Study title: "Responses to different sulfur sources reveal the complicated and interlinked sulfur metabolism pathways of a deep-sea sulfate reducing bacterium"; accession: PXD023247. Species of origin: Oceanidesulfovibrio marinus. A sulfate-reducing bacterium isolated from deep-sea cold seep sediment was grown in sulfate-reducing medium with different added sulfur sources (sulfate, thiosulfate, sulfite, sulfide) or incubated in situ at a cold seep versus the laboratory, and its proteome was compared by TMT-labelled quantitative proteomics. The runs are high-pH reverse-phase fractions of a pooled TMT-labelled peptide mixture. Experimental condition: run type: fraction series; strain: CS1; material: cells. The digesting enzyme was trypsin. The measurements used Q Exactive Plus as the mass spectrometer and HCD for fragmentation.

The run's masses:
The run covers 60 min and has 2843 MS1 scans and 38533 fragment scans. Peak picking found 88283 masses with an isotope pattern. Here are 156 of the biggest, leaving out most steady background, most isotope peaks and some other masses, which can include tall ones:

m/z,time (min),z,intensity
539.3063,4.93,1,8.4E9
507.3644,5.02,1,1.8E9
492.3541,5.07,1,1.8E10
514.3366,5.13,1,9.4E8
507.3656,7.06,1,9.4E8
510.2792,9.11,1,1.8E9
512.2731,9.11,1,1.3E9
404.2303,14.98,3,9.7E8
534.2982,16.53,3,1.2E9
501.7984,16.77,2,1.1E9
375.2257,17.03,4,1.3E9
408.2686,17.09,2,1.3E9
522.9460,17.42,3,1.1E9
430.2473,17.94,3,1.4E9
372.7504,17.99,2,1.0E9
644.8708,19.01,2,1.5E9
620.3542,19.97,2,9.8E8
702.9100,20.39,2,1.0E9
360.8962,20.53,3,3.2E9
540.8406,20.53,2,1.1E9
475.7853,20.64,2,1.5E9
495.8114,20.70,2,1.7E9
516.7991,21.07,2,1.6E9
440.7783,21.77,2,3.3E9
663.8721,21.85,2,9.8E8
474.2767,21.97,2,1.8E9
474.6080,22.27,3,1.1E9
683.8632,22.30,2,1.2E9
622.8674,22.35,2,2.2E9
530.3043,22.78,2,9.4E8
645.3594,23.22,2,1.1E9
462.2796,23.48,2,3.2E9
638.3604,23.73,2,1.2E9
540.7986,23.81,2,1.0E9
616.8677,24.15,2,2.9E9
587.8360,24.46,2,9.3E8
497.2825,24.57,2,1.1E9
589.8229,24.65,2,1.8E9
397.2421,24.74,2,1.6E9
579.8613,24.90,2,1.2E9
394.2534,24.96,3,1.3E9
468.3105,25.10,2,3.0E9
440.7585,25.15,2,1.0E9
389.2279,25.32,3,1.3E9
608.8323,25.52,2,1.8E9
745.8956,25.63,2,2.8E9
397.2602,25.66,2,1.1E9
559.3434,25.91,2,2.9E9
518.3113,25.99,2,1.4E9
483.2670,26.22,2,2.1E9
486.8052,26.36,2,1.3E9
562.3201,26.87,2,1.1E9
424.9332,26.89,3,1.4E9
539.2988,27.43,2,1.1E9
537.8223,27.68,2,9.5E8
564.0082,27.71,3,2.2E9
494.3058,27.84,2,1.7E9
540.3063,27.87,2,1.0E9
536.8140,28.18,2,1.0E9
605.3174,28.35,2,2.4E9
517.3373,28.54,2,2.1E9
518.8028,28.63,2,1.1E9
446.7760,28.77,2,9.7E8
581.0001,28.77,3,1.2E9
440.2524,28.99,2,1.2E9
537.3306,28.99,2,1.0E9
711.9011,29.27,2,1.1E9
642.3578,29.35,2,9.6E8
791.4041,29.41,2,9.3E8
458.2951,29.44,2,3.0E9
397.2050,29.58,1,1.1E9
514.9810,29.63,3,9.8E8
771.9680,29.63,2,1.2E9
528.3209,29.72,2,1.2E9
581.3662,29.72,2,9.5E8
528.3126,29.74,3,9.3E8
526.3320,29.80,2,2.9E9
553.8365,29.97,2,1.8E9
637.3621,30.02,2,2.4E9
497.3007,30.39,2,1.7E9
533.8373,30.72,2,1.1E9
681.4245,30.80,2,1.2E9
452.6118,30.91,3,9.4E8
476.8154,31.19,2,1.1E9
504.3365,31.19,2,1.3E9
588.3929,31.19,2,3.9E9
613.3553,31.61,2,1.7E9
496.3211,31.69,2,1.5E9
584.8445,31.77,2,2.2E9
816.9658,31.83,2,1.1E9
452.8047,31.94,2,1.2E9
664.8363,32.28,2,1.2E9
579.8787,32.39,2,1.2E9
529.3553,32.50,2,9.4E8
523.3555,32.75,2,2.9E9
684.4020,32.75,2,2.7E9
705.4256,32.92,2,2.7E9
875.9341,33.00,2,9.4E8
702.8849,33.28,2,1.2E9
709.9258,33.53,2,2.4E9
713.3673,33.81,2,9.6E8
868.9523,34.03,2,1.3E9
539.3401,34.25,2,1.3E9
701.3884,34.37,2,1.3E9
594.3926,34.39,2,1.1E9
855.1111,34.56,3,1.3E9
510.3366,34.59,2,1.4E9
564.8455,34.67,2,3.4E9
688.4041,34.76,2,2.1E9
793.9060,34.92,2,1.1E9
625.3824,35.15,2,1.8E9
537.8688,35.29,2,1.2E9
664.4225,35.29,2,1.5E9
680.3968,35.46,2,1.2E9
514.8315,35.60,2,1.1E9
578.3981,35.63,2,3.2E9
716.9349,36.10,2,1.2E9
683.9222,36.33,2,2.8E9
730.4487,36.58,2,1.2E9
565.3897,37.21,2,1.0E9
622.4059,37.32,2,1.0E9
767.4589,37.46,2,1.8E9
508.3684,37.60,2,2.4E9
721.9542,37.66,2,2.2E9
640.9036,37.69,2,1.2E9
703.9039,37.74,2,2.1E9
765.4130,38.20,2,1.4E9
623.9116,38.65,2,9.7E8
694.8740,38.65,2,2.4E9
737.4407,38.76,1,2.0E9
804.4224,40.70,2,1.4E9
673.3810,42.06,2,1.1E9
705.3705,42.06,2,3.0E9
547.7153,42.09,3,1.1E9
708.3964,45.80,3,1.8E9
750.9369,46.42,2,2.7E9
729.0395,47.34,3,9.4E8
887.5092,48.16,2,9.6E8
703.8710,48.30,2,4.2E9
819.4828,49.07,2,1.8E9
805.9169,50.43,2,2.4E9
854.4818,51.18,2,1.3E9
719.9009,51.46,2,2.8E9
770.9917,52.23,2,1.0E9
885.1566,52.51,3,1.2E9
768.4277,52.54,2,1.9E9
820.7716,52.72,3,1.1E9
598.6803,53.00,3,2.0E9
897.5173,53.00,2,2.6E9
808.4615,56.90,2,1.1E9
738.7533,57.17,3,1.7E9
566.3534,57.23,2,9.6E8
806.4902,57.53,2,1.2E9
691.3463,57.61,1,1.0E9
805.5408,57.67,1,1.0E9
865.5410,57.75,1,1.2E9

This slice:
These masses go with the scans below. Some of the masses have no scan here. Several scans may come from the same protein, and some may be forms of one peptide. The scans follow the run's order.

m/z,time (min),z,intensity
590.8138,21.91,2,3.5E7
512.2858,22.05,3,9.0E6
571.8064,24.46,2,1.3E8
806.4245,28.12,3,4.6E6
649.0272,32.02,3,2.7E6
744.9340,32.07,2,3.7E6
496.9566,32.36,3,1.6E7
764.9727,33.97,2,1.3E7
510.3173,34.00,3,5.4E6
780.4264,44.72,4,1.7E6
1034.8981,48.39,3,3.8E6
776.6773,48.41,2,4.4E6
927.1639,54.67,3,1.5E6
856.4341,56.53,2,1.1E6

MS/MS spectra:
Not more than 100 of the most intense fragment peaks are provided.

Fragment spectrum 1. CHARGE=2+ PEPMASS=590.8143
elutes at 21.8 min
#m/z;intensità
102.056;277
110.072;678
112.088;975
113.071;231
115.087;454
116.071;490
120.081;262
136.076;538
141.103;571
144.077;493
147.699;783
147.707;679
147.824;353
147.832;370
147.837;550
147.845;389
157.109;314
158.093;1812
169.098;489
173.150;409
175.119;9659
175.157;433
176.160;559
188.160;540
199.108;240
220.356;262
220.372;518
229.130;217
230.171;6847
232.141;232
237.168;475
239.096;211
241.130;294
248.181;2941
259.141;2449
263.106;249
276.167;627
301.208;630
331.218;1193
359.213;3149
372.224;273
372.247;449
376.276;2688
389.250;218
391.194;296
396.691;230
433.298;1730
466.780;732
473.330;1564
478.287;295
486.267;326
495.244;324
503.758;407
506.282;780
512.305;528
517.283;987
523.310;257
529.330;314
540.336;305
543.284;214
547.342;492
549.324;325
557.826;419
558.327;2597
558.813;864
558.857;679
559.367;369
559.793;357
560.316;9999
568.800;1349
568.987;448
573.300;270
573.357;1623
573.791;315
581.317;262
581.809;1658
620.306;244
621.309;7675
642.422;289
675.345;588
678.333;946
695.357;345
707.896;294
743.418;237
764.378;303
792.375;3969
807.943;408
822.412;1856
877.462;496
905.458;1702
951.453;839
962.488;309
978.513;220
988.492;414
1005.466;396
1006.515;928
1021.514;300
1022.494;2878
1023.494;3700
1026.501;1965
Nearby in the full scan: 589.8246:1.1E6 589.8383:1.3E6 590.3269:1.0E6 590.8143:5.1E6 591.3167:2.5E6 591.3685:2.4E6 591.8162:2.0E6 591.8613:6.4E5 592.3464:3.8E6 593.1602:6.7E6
Ions assigned:
m/z 175.119: y1+ +R
m/z 276.167: y2+ +T
m/z 389.250: y3+ +L
m/z 560.316: y5+ +GN
m/z 675.345: y6+ +D
m/z 822.412: y7+ +F
m/z 359.213: b1+ +[TMT6plex]-E
m/z 506.282: b2+ +F
m/z 621.309: b3+ +D
m/z 678.333: b4+ +G
m/z 792.375: b5+ +N
m/z 905.458: b6+ +L
m/z 1006.515: b7+ +T
m/z 157.109: y1-H2O+
m/z 158.093: y1-NH3+
m/z 259.141: y2-NH3+
m/z 372.224: y3-NH3+
m/z 486.267: y4-NH3+
m/z 543.284: y5-NH3+
m/z 988.492: b7-H2O+
m/z 331.218: a1+
m/z 478.287: a2+
m/z 764.378: a5+
m/z 877.462: a6+
m/z 978.513: a7+
m/z 581.809: prec-H2O++
m/z 102.056: Imm-E
m/z 112.088: Imm-R-NH3
m/z 120.081: Imm-F
m/z 230.171: intact tag
Proposed sequence: [TMT6plex]-EFDGNLTR (0.99)
Protein: Endolytic murein transglycosylase (mltG, A0ABX6NL25)

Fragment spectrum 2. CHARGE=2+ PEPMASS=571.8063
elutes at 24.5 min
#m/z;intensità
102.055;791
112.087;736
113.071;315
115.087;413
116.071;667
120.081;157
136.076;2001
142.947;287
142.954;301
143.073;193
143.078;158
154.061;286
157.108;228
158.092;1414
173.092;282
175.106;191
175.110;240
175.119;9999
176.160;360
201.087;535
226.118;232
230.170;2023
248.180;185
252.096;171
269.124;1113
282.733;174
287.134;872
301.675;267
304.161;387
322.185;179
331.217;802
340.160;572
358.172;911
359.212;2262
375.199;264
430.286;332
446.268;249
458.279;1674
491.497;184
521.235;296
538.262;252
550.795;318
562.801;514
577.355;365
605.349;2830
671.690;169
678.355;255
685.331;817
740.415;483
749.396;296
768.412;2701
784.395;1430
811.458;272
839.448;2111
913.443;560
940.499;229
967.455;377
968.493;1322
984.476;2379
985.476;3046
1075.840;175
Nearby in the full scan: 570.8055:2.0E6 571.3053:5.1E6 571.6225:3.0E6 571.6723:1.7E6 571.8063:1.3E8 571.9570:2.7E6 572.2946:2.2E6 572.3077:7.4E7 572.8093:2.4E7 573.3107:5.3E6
Ions assigned:
m/z 175.119: y1+ +R
m/z 304.161: y2+ +E
m/z 375.199: y3+ +A
m/z 538.262: y4+ +Y
m/z 685.331: y5+ +F
m/z 784.395: y6+ +V
m/z 359.212: b1+ +[TMT6plex]-E
m/z 458.279: b2+ +V
m/z 605.349: b3+ +F
m/z 768.412: b4+ +Y
m/z 839.448: b5+ +A
m/z 968.493: b6+ +E
m/z 157.108: y1-H2O+
m/z 158.092: y1-NH3+
m/z 287.134: y2-NH3+
m/z 358.172: y3-NH3+
m/z 521.235: y4-NH3+
m/z 331.217: a1+
m/z 430.286: a2+
m/z 577.355: a3+
m/z 740.415: a4+
m/z 811.458: a5+
m/z 940.499: a6+
m/z 562.801: prec-H2O++
m/z 173.092: int. AE-CO
m/z 201.087: int. AE
m/z 102.055: Imm-E
m/z 112.087: Imm-R-NH3
m/z 120.081: Imm-F
m/z 136.076: Imm-Y
m/z 230.170: intact tag
Proposed sequence: [TMT6plex]-EVFYAER (0.99)
Protein: Formate dehydrogenase accessory protein FdhE (fdhE, A0A6P1ZDB5)

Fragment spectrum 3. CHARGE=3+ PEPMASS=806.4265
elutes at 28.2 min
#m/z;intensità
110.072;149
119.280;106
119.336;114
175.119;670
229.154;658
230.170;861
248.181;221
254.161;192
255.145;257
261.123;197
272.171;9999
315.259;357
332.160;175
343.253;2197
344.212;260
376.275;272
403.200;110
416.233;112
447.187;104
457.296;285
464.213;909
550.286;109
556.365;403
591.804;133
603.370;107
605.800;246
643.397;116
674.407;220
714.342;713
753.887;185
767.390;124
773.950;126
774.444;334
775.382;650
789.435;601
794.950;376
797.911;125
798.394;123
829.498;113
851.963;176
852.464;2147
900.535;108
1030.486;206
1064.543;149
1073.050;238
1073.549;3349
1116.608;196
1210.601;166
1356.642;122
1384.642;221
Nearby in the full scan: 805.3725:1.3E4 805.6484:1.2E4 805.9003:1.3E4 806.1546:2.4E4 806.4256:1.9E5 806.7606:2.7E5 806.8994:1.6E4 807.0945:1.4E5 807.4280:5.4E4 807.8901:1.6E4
Ions assigned:
m/z 175.119: y1+ +R
m/z 272.171: y2+ +P
m/z 714.342: y6+
m/z 344.212: b1+ +[TMT6plex]-N
m/z 457.296: b2+ +L
m/z 556.365: b3+ +V
m/z 643.397: b4+ +S
m/z 829.498: b6+ +SV
m/z 900.535: b7+ +A
m/z 1116.608: b9+ +TD
m/z 794.950: b11++ +K[TMT6plex]D
m/z 852.464: b12++ +D
m/z 1073.549: b16++
m/z 254.161: y2-H2O+
m/z 255.145: y2-NH3+
m/z 1064.543: b16-H2O++
m/z 230.170: intact tag
Proposed sequence: [TMT6plex]-NLVSSVATDK[TMT6plex]DDPTEDPR (0.99)
Protein: Arylsulfatase (E8L03_07195, A0ABX6NDT6)

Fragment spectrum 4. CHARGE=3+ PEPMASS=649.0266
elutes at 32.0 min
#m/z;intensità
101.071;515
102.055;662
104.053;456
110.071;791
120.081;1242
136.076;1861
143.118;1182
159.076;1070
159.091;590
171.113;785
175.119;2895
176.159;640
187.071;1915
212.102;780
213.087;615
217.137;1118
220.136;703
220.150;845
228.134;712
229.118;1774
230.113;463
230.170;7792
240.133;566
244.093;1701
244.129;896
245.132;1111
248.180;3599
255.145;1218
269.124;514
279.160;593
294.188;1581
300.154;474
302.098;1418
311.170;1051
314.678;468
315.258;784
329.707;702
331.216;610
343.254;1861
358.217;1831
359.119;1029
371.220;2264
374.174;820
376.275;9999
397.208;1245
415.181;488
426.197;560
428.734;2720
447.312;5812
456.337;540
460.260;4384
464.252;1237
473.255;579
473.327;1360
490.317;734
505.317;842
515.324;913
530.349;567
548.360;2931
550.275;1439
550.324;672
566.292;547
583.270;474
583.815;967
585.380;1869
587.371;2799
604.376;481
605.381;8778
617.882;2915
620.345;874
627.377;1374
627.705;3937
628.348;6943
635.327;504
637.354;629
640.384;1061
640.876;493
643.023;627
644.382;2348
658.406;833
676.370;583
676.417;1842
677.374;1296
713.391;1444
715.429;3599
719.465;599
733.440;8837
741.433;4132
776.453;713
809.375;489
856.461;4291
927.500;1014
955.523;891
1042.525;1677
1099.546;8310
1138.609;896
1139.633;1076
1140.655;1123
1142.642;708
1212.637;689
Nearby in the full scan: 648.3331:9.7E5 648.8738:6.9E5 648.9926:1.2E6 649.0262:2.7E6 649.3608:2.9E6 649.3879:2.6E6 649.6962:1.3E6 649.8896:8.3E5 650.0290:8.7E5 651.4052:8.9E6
Ions assigned:
m/z 376.275: y1+ +K[TMT6plex]
m/z 447.312: y2+ +A
m/z 548.360: y3+ +T
m/z 605.381: y4+ +G
m/z 676.417: y5+ +A
m/z 733.440: y6+ +G
m/z 331.216: b1+ +[TMT6plex]-T
m/z 460.260: b2+ +E
m/z 628.348: b4+ +PA
m/z 741.433: b5+ +L
m/z 856.461: b6+ +D
m/z 927.500: b7+ +A
m/z 1042.525: b8+ +D
m/z 1099.546: b9+ +G
m/z 1212.637: b10+ +I
m/z 530.349: y3-H2O+
m/z 587.371: y4-H2O+
m/z 294.188: y4-H2O++
m/z 658.406: y5-H2O+
m/z 329.707: y5-H2O++
m/z 715.429: y6-H2O+
m/z 358.217: y6-H2O++
m/z 643.023: prec-H2O+++
m/z 143.118: int. GI-CO
m/z 159.076: int. GT
m/z 171.113: int. GI
m/z 187.071: int. DA
m/z 212.102: int. AGT-H2O
m/z 228.134: int. GIG
m/z 229.118: int. LD
m/z 230.113: int. AGT
m/z 244.093: int. ADG
m/z 300.154: int. ALD
m/z 302.098: int. DAD
m/z 359.119: int. DADG
m/z 397.208: int. PALD
m/z 415.181: int. LDAD
m/z 583.270: int. PALDAD
m/z 102.055: Imm-E
m/z 230.170: intact tag
Proposed sequence: [TMT6plex]-TEPALDADGIGAGTAK[TMT6plex] (0.99)
Protein: OmpA-like domain-containing protein (E8L03_01615, A0ABX6NBH6)

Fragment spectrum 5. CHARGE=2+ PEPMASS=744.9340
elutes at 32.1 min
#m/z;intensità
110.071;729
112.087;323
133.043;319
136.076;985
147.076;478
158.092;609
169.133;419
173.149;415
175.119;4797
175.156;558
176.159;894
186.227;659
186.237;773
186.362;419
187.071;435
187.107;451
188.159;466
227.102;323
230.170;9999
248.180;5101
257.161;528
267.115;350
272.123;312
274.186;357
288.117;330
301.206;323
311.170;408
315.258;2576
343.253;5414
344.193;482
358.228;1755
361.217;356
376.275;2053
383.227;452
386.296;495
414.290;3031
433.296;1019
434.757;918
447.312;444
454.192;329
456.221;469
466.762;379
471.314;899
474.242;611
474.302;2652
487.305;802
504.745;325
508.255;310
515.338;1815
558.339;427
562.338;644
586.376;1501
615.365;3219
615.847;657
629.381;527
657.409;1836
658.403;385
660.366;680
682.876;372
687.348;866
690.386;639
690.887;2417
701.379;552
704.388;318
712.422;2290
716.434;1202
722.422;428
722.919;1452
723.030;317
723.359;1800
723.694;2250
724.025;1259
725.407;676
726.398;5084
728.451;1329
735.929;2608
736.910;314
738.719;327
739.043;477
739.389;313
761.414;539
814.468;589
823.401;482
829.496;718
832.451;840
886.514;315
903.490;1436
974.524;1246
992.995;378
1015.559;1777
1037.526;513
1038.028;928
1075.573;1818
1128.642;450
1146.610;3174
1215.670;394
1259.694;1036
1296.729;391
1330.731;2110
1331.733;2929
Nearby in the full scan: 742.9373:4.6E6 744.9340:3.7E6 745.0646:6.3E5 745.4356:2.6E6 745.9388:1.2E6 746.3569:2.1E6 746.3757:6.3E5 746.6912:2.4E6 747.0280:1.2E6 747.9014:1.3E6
Ions assigned:
m/z 175.119: y1+ +R
m/z 274.186: y2+ +V
m/z 361.217: y3+ +S
m/z 474.302: y4+ +L
m/z 660.366: y6+ +GE
m/z 761.414: y7+ +T
m/z 832.451: y8+ +A
m/z 903.490: y9+ +A
m/z 974.524: y10+ +A
m/z 1075.573: y11+ +T
m/z 1146.610: y12+ +A
m/z 343.253: b1+ +[TMT6plex]-L
m/z 414.290: b2+ +A
m/z 515.338: b3+ +T
m/z 586.376: b4+ +A
m/z 657.409: b5+ +A
m/z 728.451: b6+ +A
m/z 829.496: b7+ +T
m/z 886.514: b8+ +G
m/z 1015.559: b9+ +E
m/z 1128.642: b10+ +L
m/z 1215.670: b11+ +S
m/z 158.092: y1-NH3+
m/z 257.161: y2-NH3+
m/z 344.193: y3-NH3+
m/z 1296.729: b12-H2O+
m/z 315.258: a1+
m/z 386.296: a2+
m/z 735.929: prec-H2O++
m/z 288.117: int. TGE
m/z 112.087: Imm-R-NH3
m/z 230.170: intact tag
Proposed sequence: [TMT6plex]-LATAAATGELSVR (0.99)
Protein: Formate dehydrogenase accessory protein FdhE (fdhE, A0A6P1ZDB5)

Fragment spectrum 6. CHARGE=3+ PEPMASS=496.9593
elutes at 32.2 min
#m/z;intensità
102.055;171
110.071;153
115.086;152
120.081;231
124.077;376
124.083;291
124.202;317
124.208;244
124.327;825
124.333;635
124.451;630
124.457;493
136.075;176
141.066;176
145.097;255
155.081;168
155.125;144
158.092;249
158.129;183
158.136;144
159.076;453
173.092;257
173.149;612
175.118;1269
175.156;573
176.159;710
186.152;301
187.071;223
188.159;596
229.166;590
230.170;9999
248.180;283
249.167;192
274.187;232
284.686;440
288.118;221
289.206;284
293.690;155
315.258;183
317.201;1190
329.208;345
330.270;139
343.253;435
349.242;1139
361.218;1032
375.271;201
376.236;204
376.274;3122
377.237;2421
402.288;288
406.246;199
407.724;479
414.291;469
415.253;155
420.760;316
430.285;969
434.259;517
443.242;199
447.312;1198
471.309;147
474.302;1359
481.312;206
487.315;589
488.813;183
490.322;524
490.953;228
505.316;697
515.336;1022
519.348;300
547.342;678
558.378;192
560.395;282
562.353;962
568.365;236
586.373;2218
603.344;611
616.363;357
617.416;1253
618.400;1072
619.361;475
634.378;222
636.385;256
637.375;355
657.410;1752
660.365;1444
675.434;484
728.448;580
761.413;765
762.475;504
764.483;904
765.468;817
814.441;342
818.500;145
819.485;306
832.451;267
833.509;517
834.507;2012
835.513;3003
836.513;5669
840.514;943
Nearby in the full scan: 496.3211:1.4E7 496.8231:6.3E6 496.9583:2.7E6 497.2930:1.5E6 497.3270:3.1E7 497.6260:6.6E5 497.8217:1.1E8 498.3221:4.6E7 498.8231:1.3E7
The same neutral mass as scan 5, at another charge and at about the same time. Shared peaks include scan 5's b6+, y1+, y2+, y3+, y4+, y6+, y7+ and y8+.
Ions assigned:
m/z 175.118: y1+ +R
m/z 274.187: y2+ +V
m/z 361.218: y3+ +S
m/z 474.302: y4+ +L
m/z 603.344: y5+ +E
m/z 660.365: y6+ +G
m/z 761.413: y7+ +T
m/z 832.451: y8+ +A
m/z 343.253: b1+ +[TMT6plex]-L
m/z 414.291: b2+ +A
m/z 515.336: b3+ +T
m/z 586.373: b4+ +A
m/z 657.410: b5+ +A
m/z 728.448: b6+ +A
m/z 158.092: y1-NH3+
m/z 814.441: y8-H2O+
m/z 407.724: y8-H2O++
m/z 443.242: y9-H2O++
m/z 568.365: b4-H2O+
m/z 315.258: a1+
m/z 558.378: a4+
m/z 490.953: prec-H2O+++
m/z 288.118: int. TGE
m/z 102.055: Imm-E
m/z 230.170: intact tag
Proposed sequence: [TMT6plex]-LATAAATGELSVR (0.99)
Protein: Formate dehydrogenase accessory protein FdhE (fdhE, A0A6P1ZDB5)

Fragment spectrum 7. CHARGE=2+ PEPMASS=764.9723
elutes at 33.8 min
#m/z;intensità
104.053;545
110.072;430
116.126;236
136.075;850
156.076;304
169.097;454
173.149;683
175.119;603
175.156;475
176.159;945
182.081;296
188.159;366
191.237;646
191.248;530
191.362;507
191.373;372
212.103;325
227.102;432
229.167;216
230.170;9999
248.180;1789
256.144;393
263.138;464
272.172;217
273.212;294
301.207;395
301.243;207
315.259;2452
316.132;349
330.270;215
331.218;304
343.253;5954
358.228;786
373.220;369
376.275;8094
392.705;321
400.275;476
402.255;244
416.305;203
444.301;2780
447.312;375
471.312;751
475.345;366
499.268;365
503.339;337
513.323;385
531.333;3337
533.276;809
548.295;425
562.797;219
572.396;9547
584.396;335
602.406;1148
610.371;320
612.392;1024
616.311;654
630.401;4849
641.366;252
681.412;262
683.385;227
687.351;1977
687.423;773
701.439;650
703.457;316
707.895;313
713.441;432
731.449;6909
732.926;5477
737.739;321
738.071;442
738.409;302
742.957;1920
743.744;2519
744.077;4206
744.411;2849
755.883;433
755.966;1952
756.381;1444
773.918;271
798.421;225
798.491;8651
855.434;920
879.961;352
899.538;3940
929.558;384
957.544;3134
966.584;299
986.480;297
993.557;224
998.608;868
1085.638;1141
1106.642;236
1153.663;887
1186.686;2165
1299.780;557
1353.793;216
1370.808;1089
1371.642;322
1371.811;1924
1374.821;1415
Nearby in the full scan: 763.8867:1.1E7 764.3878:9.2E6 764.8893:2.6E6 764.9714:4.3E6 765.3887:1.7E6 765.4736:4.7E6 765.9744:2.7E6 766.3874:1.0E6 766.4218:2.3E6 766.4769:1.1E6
Ions assigned:
m/z 376.275: y1+ +K[TMT6plex]
m/z 475.345: y2+ +V
m/z 572.396: y3+ +P
m/z 701.439: y4+ +E
m/z 798.491: y5+ +P
m/z 899.538: y6+ +T
m/z 998.608: y7+ +V
m/z 1085.638: y8+ +S
m/z 1186.686: y9+ +T
m/z 343.253: b1+ +[TMT6plex]-L
m/z 444.301: b2+ +T
m/z 531.333: b3+ +S
m/z 630.401: b4+ +V
m/z 731.449: b5+ +T
m/z 957.544: b7+ +PE
m/z 1153.663: b9+ +PV
m/z 513.323: b3-H2O+
m/z 612.392: b4-H2O+
m/z 713.441: b5-H2O+
m/z 315.259: a1+
m/z 416.305: a2+
m/z 503.339: a3+
m/z 602.406: a4+
m/z 703.457: a5+
m/z 755.966: prec-H2O++
m/z 227.102: int. PE
m/z 230.170: intact tag
Proposed sequence: [TMT6plex]-LTSVTPEPVK[TMT6plex] (0.99)
Protein: ABC transporter domain-containing protein (DQK91_05370, A0A6P1ZLV0)

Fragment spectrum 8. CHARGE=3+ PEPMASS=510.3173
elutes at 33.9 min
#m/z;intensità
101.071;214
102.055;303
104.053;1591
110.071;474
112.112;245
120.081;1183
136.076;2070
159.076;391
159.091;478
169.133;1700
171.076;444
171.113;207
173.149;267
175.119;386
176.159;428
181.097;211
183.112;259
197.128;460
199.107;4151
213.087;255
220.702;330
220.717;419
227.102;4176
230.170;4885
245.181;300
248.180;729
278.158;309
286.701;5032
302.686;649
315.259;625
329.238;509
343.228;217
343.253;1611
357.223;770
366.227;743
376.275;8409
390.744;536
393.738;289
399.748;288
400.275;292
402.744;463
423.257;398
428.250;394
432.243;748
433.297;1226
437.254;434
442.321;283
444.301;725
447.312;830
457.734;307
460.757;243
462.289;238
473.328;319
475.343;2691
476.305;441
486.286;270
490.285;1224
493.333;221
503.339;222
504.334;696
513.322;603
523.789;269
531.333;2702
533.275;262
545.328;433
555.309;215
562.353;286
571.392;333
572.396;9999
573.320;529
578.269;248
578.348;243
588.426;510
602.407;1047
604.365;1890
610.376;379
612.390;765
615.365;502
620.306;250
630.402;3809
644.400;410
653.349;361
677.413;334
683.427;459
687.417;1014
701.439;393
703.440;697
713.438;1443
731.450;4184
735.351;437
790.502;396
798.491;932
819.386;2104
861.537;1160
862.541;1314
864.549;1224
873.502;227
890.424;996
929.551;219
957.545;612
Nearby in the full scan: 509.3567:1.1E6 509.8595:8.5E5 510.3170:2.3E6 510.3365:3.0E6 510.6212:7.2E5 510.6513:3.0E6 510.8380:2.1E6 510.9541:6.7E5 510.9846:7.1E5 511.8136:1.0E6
Same neutral mass as scan 7, in a different charge state and at about the same time. Recurring here: scan 7's b4+, b5+, b7+, y1+, y2+, y3+, y4+ and y5+.
Ions assigned:
m/z 376.275: y1+ +K[TMT6plex]
m/z 475.343: y2+ +V
m/z 572.396: y3+ +P
m/z 286.701: y3++
m/z 701.439: y4+ +E
m/z 798.491: y5+ +P
m/z 399.748: y5++
m/z 343.253: b1+ +[TMT6plex]-L
m/z 444.301: b2+ +T
m/z 531.333: b3+ +S
m/z 630.402: b4+ +V
m/z 731.450: b5+ +T
m/z 957.545: b7+ +PE
m/z 683.427: y4-H2O+
m/z 390.744: y5-H2O++
m/z 513.322: b3-H2O+
m/z 612.390: b4-H2O+
m/z 713.438: b5-H2O+
m/z 315.259: a1+
m/z 503.339: a3+
m/z 602.407: a4+
m/z 929.551: a7+
m/z 169.133: int. PV-CO
m/z 171.113: int. TP-CO
m/z 181.097: int. TP-H2O
m/z 197.128: int. PV
m/z 199.107: int. TP
m/z 227.102: int. PE
m/z 102.055: Imm-E
m/z 230.170: intact tag
Proposed sequence: [TMT6plex]-LTSVTPEPVK[TMT6plex] (0.99)
Protein: ABC transporter domain-containing protein (DQK91_05370, A0A6P1ZLV0)

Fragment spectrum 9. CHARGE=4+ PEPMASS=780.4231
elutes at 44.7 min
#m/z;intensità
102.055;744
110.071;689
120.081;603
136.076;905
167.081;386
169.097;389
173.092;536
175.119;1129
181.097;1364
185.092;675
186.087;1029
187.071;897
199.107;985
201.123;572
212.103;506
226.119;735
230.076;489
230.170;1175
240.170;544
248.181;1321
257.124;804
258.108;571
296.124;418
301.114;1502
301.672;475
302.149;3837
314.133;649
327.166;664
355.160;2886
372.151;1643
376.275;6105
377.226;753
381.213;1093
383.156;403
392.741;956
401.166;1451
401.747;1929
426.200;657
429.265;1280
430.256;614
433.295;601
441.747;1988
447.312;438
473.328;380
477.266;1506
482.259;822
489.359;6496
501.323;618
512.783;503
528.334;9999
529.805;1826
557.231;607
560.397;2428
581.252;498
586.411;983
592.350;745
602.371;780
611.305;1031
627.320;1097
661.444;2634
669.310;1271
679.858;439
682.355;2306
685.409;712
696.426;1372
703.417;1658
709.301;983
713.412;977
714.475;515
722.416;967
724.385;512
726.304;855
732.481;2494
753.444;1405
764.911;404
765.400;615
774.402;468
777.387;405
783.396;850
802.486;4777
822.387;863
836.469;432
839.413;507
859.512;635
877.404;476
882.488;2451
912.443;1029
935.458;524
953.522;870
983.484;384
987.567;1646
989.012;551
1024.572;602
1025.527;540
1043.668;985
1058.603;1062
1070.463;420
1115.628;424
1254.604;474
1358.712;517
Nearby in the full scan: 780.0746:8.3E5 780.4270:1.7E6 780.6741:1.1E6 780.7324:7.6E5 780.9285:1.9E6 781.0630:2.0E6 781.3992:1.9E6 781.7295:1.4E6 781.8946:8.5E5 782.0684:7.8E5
Ions assigned:
m/z 376.275: y1+ +K[TMT6plex]
m/z 489.359: y2+ +L
m/z 560.397: y3+ +A
m/z 661.444: y4+ +T
m/z 732.481: y5+ +A
m/z 1043.668: y8+ +PTI
m/z 722.416: y12++
m/z 501.323: b3+ +[TMT6plex]-TGL
m/z 602.371: b4+ +T
m/z 703.417: b5+ +T
m/z 802.486: b6+ +V
m/z 859.512: b7+ +G
m/z 987.567: b8+ +Q
m/z 1058.603: b9+ +A
m/z 1115.628: b10+ +G
m/z 1358.712: b12+ +QD
m/z 714.475: y5-H2O+
m/z 713.412: y12-H2O++
m/z 685.409: b5-H2O+
m/z 473.328: a3+
m/z 257.124: int. GQA
m/z 296.124: int. PSE-H2O
m/z 301.114: int. GQD
m/z 314.133: int. PSE
m/z 372.151: int. AGQD
m/z 401.166: int. PSES
m/z 102.055: Imm-E
m/z 230.170: intact tag
Proposed sequence: [TMT6plex]-TGLTTVGQAGQDIGM[Oxidation]PSESPTIATALK[TMT6plex] (0.99)
Protein: Arylsulfatase (E8L03_07195, A0ABX6NDT6)

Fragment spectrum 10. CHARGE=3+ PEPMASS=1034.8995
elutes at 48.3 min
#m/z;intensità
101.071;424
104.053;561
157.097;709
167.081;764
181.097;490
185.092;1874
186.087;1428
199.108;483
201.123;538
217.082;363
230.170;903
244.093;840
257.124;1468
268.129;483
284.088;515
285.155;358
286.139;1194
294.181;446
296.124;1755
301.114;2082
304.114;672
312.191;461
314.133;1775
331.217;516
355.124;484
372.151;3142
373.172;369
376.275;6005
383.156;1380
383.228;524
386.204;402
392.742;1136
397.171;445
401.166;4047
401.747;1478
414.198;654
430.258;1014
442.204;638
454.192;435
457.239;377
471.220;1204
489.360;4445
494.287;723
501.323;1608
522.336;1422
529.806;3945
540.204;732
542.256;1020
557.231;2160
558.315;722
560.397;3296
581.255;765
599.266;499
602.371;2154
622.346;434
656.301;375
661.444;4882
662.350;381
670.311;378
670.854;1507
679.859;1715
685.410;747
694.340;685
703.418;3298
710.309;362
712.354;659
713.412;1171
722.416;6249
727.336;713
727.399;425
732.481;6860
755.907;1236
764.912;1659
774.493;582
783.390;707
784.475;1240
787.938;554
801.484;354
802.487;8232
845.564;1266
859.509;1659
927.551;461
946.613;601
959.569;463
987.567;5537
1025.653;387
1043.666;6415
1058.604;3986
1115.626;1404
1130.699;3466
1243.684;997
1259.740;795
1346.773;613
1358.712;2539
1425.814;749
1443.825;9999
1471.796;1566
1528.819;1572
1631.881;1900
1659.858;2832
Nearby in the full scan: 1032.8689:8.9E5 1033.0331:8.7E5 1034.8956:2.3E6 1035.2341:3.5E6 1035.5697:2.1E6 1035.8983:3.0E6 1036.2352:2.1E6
Relative to scan 9, the neutral mass is about 15.99 Da lighter. Shared peaks include that scan's b12+, y1+, y2+, y3+, y4+, y5+, y8+ and y12++.
Ions assigned:
m/z 376.275: y1+ +K[TMT6plex]
m/z 489.360: y2+ +L
m/z 560.397: y3+ +A
m/z 661.444: y4+ +T
m/z 732.481: y5+ +A
m/z 845.564: y6+ +I
m/z 946.613: y7+ +T
m/z 1043.666: y8+ +P
m/z 522.336: y8++
m/z 1130.699: y9+ +S
m/z 1259.740: y10+ +E
m/z 1346.773: y11+ +S
m/z 1443.825: y12+ +P
m/z 722.416: y12++
m/z 787.938: y13++ +M
m/z 1631.881: y14+ +G
m/z 331.217: b1+ +[TMT6plex]-T
m/z 501.323: b3+ +GL
m/z 602.371: b4+ +T
m/z 703.418: b5+ +T
m/z 802.487: b6+ +V
m/z 859.509: b7+ +G
m/z 987.567: b8+ +Q
m/z 1058.604: b9+ +A
m/z 1115.626: b10+ +G
m/z 1243.684: b11+ +Q
m/z 1358.712: b12+ +D
m/z 1471.796: b13+ +I
m/z 1528.819: b14+ +G
m/z 1659.858: b15+ +M
m/z 1025.653: y8-H2O+
m/z 1425.814: y12-H2O+
m/z 713.412: y12-H2O++
m/z 685.410: b5-H2O+
m/z 784.475: b6-H2O+
m/z 774.493: a6+
m/z 959.569: a8+
m/z 157.097: int. VG
m/z 167.081: int. PS-H2O
m/z 181.097: int. PT-H2O
m/z 185.092: int. PS
m/z 186.087: int. GQ
m/z 199.108: int. PT
m/z 201.123: int. TV
m/z 217.082: int. SE
m/z 244.093: int. QD
m/z 257.124: int. GQA
m/z 285.155: int. VGQ
m/z 286.139: int. DIG
m/z 294.181: int. PTI-H2O
m/z 296.124: int. PSE-H2O
m/z 301.114: int. GQD
m/z 304.114: int. SES
m/z 312.191: int. PTI
m/z 314.133: int. PSE
m/z 372.151: int. AGQD
m/z 383.228: int. PTIA
m/z 386.204: int. TVGQ
m/z 401.166: int. PSES
m/z 414.198: int. GQDI
m/z 599.266: int. PSESPT
m/z 101.071: Imm-Q
m/z 104.053: Imm-M
m/z 230.170: intact tag
Proposed sequence: [TMT6plex]-TGLTTVGQAGQDIGMPSESPTIATALK[TMT6plex] (0.99)
Protein: Arylsulfatase (E8L03_07195, A0ABX6NDT6)

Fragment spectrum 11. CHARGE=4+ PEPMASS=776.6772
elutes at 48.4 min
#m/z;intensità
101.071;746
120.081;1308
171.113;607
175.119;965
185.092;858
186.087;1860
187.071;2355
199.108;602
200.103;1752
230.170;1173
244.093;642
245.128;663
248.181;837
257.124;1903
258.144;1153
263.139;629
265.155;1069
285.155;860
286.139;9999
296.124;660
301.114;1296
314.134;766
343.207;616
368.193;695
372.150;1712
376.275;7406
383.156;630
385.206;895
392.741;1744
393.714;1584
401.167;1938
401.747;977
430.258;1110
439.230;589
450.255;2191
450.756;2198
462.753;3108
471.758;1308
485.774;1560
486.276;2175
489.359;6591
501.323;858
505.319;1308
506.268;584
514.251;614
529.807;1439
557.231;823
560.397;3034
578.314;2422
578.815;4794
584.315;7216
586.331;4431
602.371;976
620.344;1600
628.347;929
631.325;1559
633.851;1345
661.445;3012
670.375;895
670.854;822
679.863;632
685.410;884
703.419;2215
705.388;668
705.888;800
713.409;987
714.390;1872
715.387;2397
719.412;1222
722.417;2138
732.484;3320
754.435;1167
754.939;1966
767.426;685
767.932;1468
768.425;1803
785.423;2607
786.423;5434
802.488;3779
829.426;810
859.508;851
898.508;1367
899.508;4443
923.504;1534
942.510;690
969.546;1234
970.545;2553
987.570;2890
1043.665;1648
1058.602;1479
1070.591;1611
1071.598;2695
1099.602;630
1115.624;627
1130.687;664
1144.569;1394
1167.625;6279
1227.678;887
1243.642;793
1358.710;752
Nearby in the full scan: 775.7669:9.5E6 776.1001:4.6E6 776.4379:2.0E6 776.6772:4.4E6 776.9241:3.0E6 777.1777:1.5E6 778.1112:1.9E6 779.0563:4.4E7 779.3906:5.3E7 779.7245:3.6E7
Ions assigned:
m/z 376.275: y1+ +K[TMT6plex]
m/z 489.359: y2+ +L
m/z 560.397: y3+ +A
m/z 661.445: y4+ +T
m/z 732.484: y5+ +A
m/z 1043.665: y8+ +PTI
m/z 1130.687: y9+ +S
m/z 722.417: y12++ +PSE
m/z 501.323: b3+ +[TMT6plex]-TGL
m/z 602.371: b4+ +T
m/z 703.419: b5+ +T
m/z 802.488: b6+ +V
m/z 859.508: b7+ +G
m/z 987.570: b8+ +Q
m/z 1058.602: b9+ +A
m/z 1115.624: b10+ +G
m/z 1358.710: b12+ +QD
m/z 713.409: y12-H2O++
m/z 685.410: b5-H2O+
m/z 970.545: b8-NH3+
m/z 257.124: int. GQA
m/z 258.144: int. TVG
m/z 285.155: int. VGQ
m/z 286.139: int. DIG
m/z 296.124: int. PSE-H2O
m/z 301.114: int. GQD
m/z 314.134: int. PSE
m/z 372.150: int. AGQD
m/z 401.167: int. PSES
m/z 101.071: Imm-Q
m/z 230.170: intact tag
Proposed sequence: [TMT6plex]-TGLTTVGQAGQDIGMPSESPTIATALK[TMT6plex] selected as M+1 (0.99)
Protein: Arylsulfatase (E8L03_07195, A0ABX6NDT6)

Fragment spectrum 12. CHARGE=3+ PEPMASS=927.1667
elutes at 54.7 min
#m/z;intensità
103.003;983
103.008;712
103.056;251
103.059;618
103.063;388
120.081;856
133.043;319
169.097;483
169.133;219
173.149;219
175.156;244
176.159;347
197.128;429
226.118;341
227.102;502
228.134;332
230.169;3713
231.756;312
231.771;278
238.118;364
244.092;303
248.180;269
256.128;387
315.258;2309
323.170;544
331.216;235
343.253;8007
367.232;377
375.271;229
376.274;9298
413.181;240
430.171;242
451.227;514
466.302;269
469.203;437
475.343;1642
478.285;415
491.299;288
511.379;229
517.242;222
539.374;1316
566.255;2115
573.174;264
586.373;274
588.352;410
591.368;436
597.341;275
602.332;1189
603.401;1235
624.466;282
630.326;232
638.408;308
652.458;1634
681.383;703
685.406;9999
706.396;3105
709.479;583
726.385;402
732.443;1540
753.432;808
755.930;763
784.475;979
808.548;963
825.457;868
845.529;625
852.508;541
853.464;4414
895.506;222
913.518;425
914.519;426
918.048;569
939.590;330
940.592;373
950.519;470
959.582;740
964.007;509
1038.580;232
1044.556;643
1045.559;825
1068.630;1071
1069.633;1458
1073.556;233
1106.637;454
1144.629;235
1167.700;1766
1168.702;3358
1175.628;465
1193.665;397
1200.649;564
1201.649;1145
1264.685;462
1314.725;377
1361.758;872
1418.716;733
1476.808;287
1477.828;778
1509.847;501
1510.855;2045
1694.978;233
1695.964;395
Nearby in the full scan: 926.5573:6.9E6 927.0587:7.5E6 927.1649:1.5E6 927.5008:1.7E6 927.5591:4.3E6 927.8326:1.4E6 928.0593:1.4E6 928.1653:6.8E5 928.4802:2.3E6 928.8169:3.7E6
Ions assigned:
m/z 376.274: y1+ +K[TMT6plex]
m/z 475.343: y2+ +V
m/z 603.401: y3+ +Q
m/z 732.443: y4+ +E
m/z 845.529: y5+ +L
m/z 1106.637: y7+ +FN
m/z 1193.665: y8+ +S
m/z 597.341: y8++
m/z 1361.758: y10+ +PA
m/z 681.383: y10++
m/z 964.007: y15++
m/z 331.216: b1+ +[TMT6plex]-T
m/z 478.285: b2+ +F
m/z 591.368: b3+ +I
m/z 706.396: b4+ +D
m/z 853.464: b5+ +F
m/z 950.519: b6+ +P
m/z 1175.628: b8+ +PQ
m/z 1418.716: b10+ +QD
m/z 586.373: y3-NH3+
m/z 238.118: int. PAS-H2O
m/z 256.128: int. PAS
m/z 323.170: int. PPQ
m/z 451.227: int. PPQQ
m/z 469.203: int. PQQD
m/z 517.242: int. PASFN
m/z 566.255: int. PPQQD
m/z 630.326: int. PASFNL
m/z 120.081: Imm-F
m/z 230.169: intact tag
Proposed sequence: [TMT6plex]-TFIDFPPQQDPASFNLEQVK[TMT6plex] (0.99)
Protein: Arylsulfatase (E8L03_07195, A0ABX6NDT6)
Another precursor seems to contribute: [TMT6plex]-LPVIGVMEVPPDK[TMT6plex] (2+, m/z 926.56): y2+ 491.299, b3+ 539.374, y3+ 588.352, b4+ 652.458, y4+ 685.406, b5+ 709.479, y5+ 784.475, b6+ 808.548, y6+ 913.518, b7+ 939.590, y7+ 1044.556, b8+ 1068.630, b9+ 1167.700, y9+ 1200.649, y12+ 1509.847

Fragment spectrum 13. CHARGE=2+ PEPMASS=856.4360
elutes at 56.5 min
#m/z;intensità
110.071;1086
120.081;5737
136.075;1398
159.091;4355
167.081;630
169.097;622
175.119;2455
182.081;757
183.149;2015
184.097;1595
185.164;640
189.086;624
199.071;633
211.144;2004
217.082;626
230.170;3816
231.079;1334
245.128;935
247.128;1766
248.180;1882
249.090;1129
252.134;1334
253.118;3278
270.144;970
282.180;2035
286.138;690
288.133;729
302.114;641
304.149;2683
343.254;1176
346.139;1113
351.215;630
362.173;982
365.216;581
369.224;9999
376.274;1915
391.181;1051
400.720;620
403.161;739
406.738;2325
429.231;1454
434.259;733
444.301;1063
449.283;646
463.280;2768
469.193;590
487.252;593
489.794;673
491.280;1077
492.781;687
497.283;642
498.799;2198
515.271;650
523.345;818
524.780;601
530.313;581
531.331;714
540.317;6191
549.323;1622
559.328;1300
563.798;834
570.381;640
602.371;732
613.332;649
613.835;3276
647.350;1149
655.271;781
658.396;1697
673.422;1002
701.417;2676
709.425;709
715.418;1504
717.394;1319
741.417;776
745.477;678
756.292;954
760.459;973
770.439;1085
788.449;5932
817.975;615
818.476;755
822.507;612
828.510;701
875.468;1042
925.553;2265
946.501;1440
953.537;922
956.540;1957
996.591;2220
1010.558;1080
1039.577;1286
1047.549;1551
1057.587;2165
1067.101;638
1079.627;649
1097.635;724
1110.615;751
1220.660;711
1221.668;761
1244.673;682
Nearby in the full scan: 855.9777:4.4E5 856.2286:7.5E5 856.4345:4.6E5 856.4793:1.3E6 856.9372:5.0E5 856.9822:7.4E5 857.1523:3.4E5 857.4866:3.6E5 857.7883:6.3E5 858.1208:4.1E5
Ions assigned:
m/z 253.118: y2+ +FS
m/z 469.193: y4+ +N[Deamidated]T
m/z 655.271: y5+ +W
m/z 434.259: b2+ +[TMT6plex]-GF
m/z 491.280: b3+ +G
m/z 701.417: b5+ +PL
m/z 788.449: b6+ +S
m/z 956.540: b8+ +PA
m/z 1057.587: b9+ +T
m/z 770.439: b6-H2O+
m/z 1039.577: b9-H2O+
m/z 673.422: a5+
m/z 760.459: a6+
m/z 252.134: int. PAT-H2O
m/z 270.144: int. PAT
m/z 403.161: int. TWN[Deamidated]
m/z 120.081: Imm-F
m/z 159.091: Imm-W
m/z 230.170: intact tag
Proposed sequence: [TMT6plex]-GFGPLSPATWN[Deamidated]TFS (0.85)
Protein: Formate dehydrogenase accessory protein FdhE (fdhE, A0A6P1ZDB5)

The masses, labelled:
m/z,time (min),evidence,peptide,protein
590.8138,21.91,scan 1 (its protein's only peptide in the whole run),[TMT6plex]-EFDGNLTR,mltG (rests on one peptide)
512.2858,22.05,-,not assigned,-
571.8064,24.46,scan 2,[TMT6plex]-EVFYAER,fdhE
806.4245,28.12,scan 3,[TMT6plex]-NLVSSVATDK[TMT6plex]DDPTEDPR,Arylsulfatase (A0ABX6NDT6)
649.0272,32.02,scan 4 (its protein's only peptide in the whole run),[TMT6plex]-TEPALDADGIGAGTAK[TMT6plex],OmpA-like domain-containing protein (A0ABX6NBH6) (rests on one peptide)
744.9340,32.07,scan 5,[TMT6plex]-LATAAATGELSVR,fdhE
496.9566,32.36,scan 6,[TMT6plex]-LATAAATGELSVR,fdhE
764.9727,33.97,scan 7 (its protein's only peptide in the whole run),[TMT6plex]-LTSVTPEPVK[TMT6plex],ABC transporter domain-containing protein (A0A6P1ZLV0) (rests on one peptide)
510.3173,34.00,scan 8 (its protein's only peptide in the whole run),[TMT6plex]-LTSVTPEPVK[TMT6plex],ABC transporter domain-containing protein (A0A6P1ZLV0) (rests on one peptide)
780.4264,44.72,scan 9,[TMT6plex]-TGLTTVGQAGQDIGM[Oxidation]PSESPTIATALK[TMT6plex],Arylsulfatase (A0ABX6NDT6)
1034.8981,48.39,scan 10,[TMT6plex]-TGLTTVGQAGQDIGMPSESPTIATALK[TMT6plex],Arylsulfatase (A0ABX6NDT6)
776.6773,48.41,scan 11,[TMT6plex]-TGLTTVGQAGQDIGMPSESPTIATALK[TMT6plex] selected as M+1,Arylsulfatase (A0ABX6NDT6)
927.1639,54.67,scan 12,[TMT6plex]-TFIDFPPQQDPASFNLEQVK[TMT6plex],Arylsulfatase (A0ABX6NDT6)
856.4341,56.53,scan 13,[TMT6plex]-GFGPLSPATWN[Deamidated]TFS,fdhE

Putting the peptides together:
- Scans 2, 5, 6 and 13: 3 peptides of Formate dehydrogenase accessory protein FdhE (fdhE, A0A6P1ZDB5). These scans cover residues 107-119, 240-246 and 294-307 of its 307 residues.
- Scans 3, 9, 10, 11 and 12: 3 peptides of Arylsulfatase (E8L03_07195, A0ABX6NDT6). These scans cover residues 95-121, 181-198 and 508-527 of its 544 residues.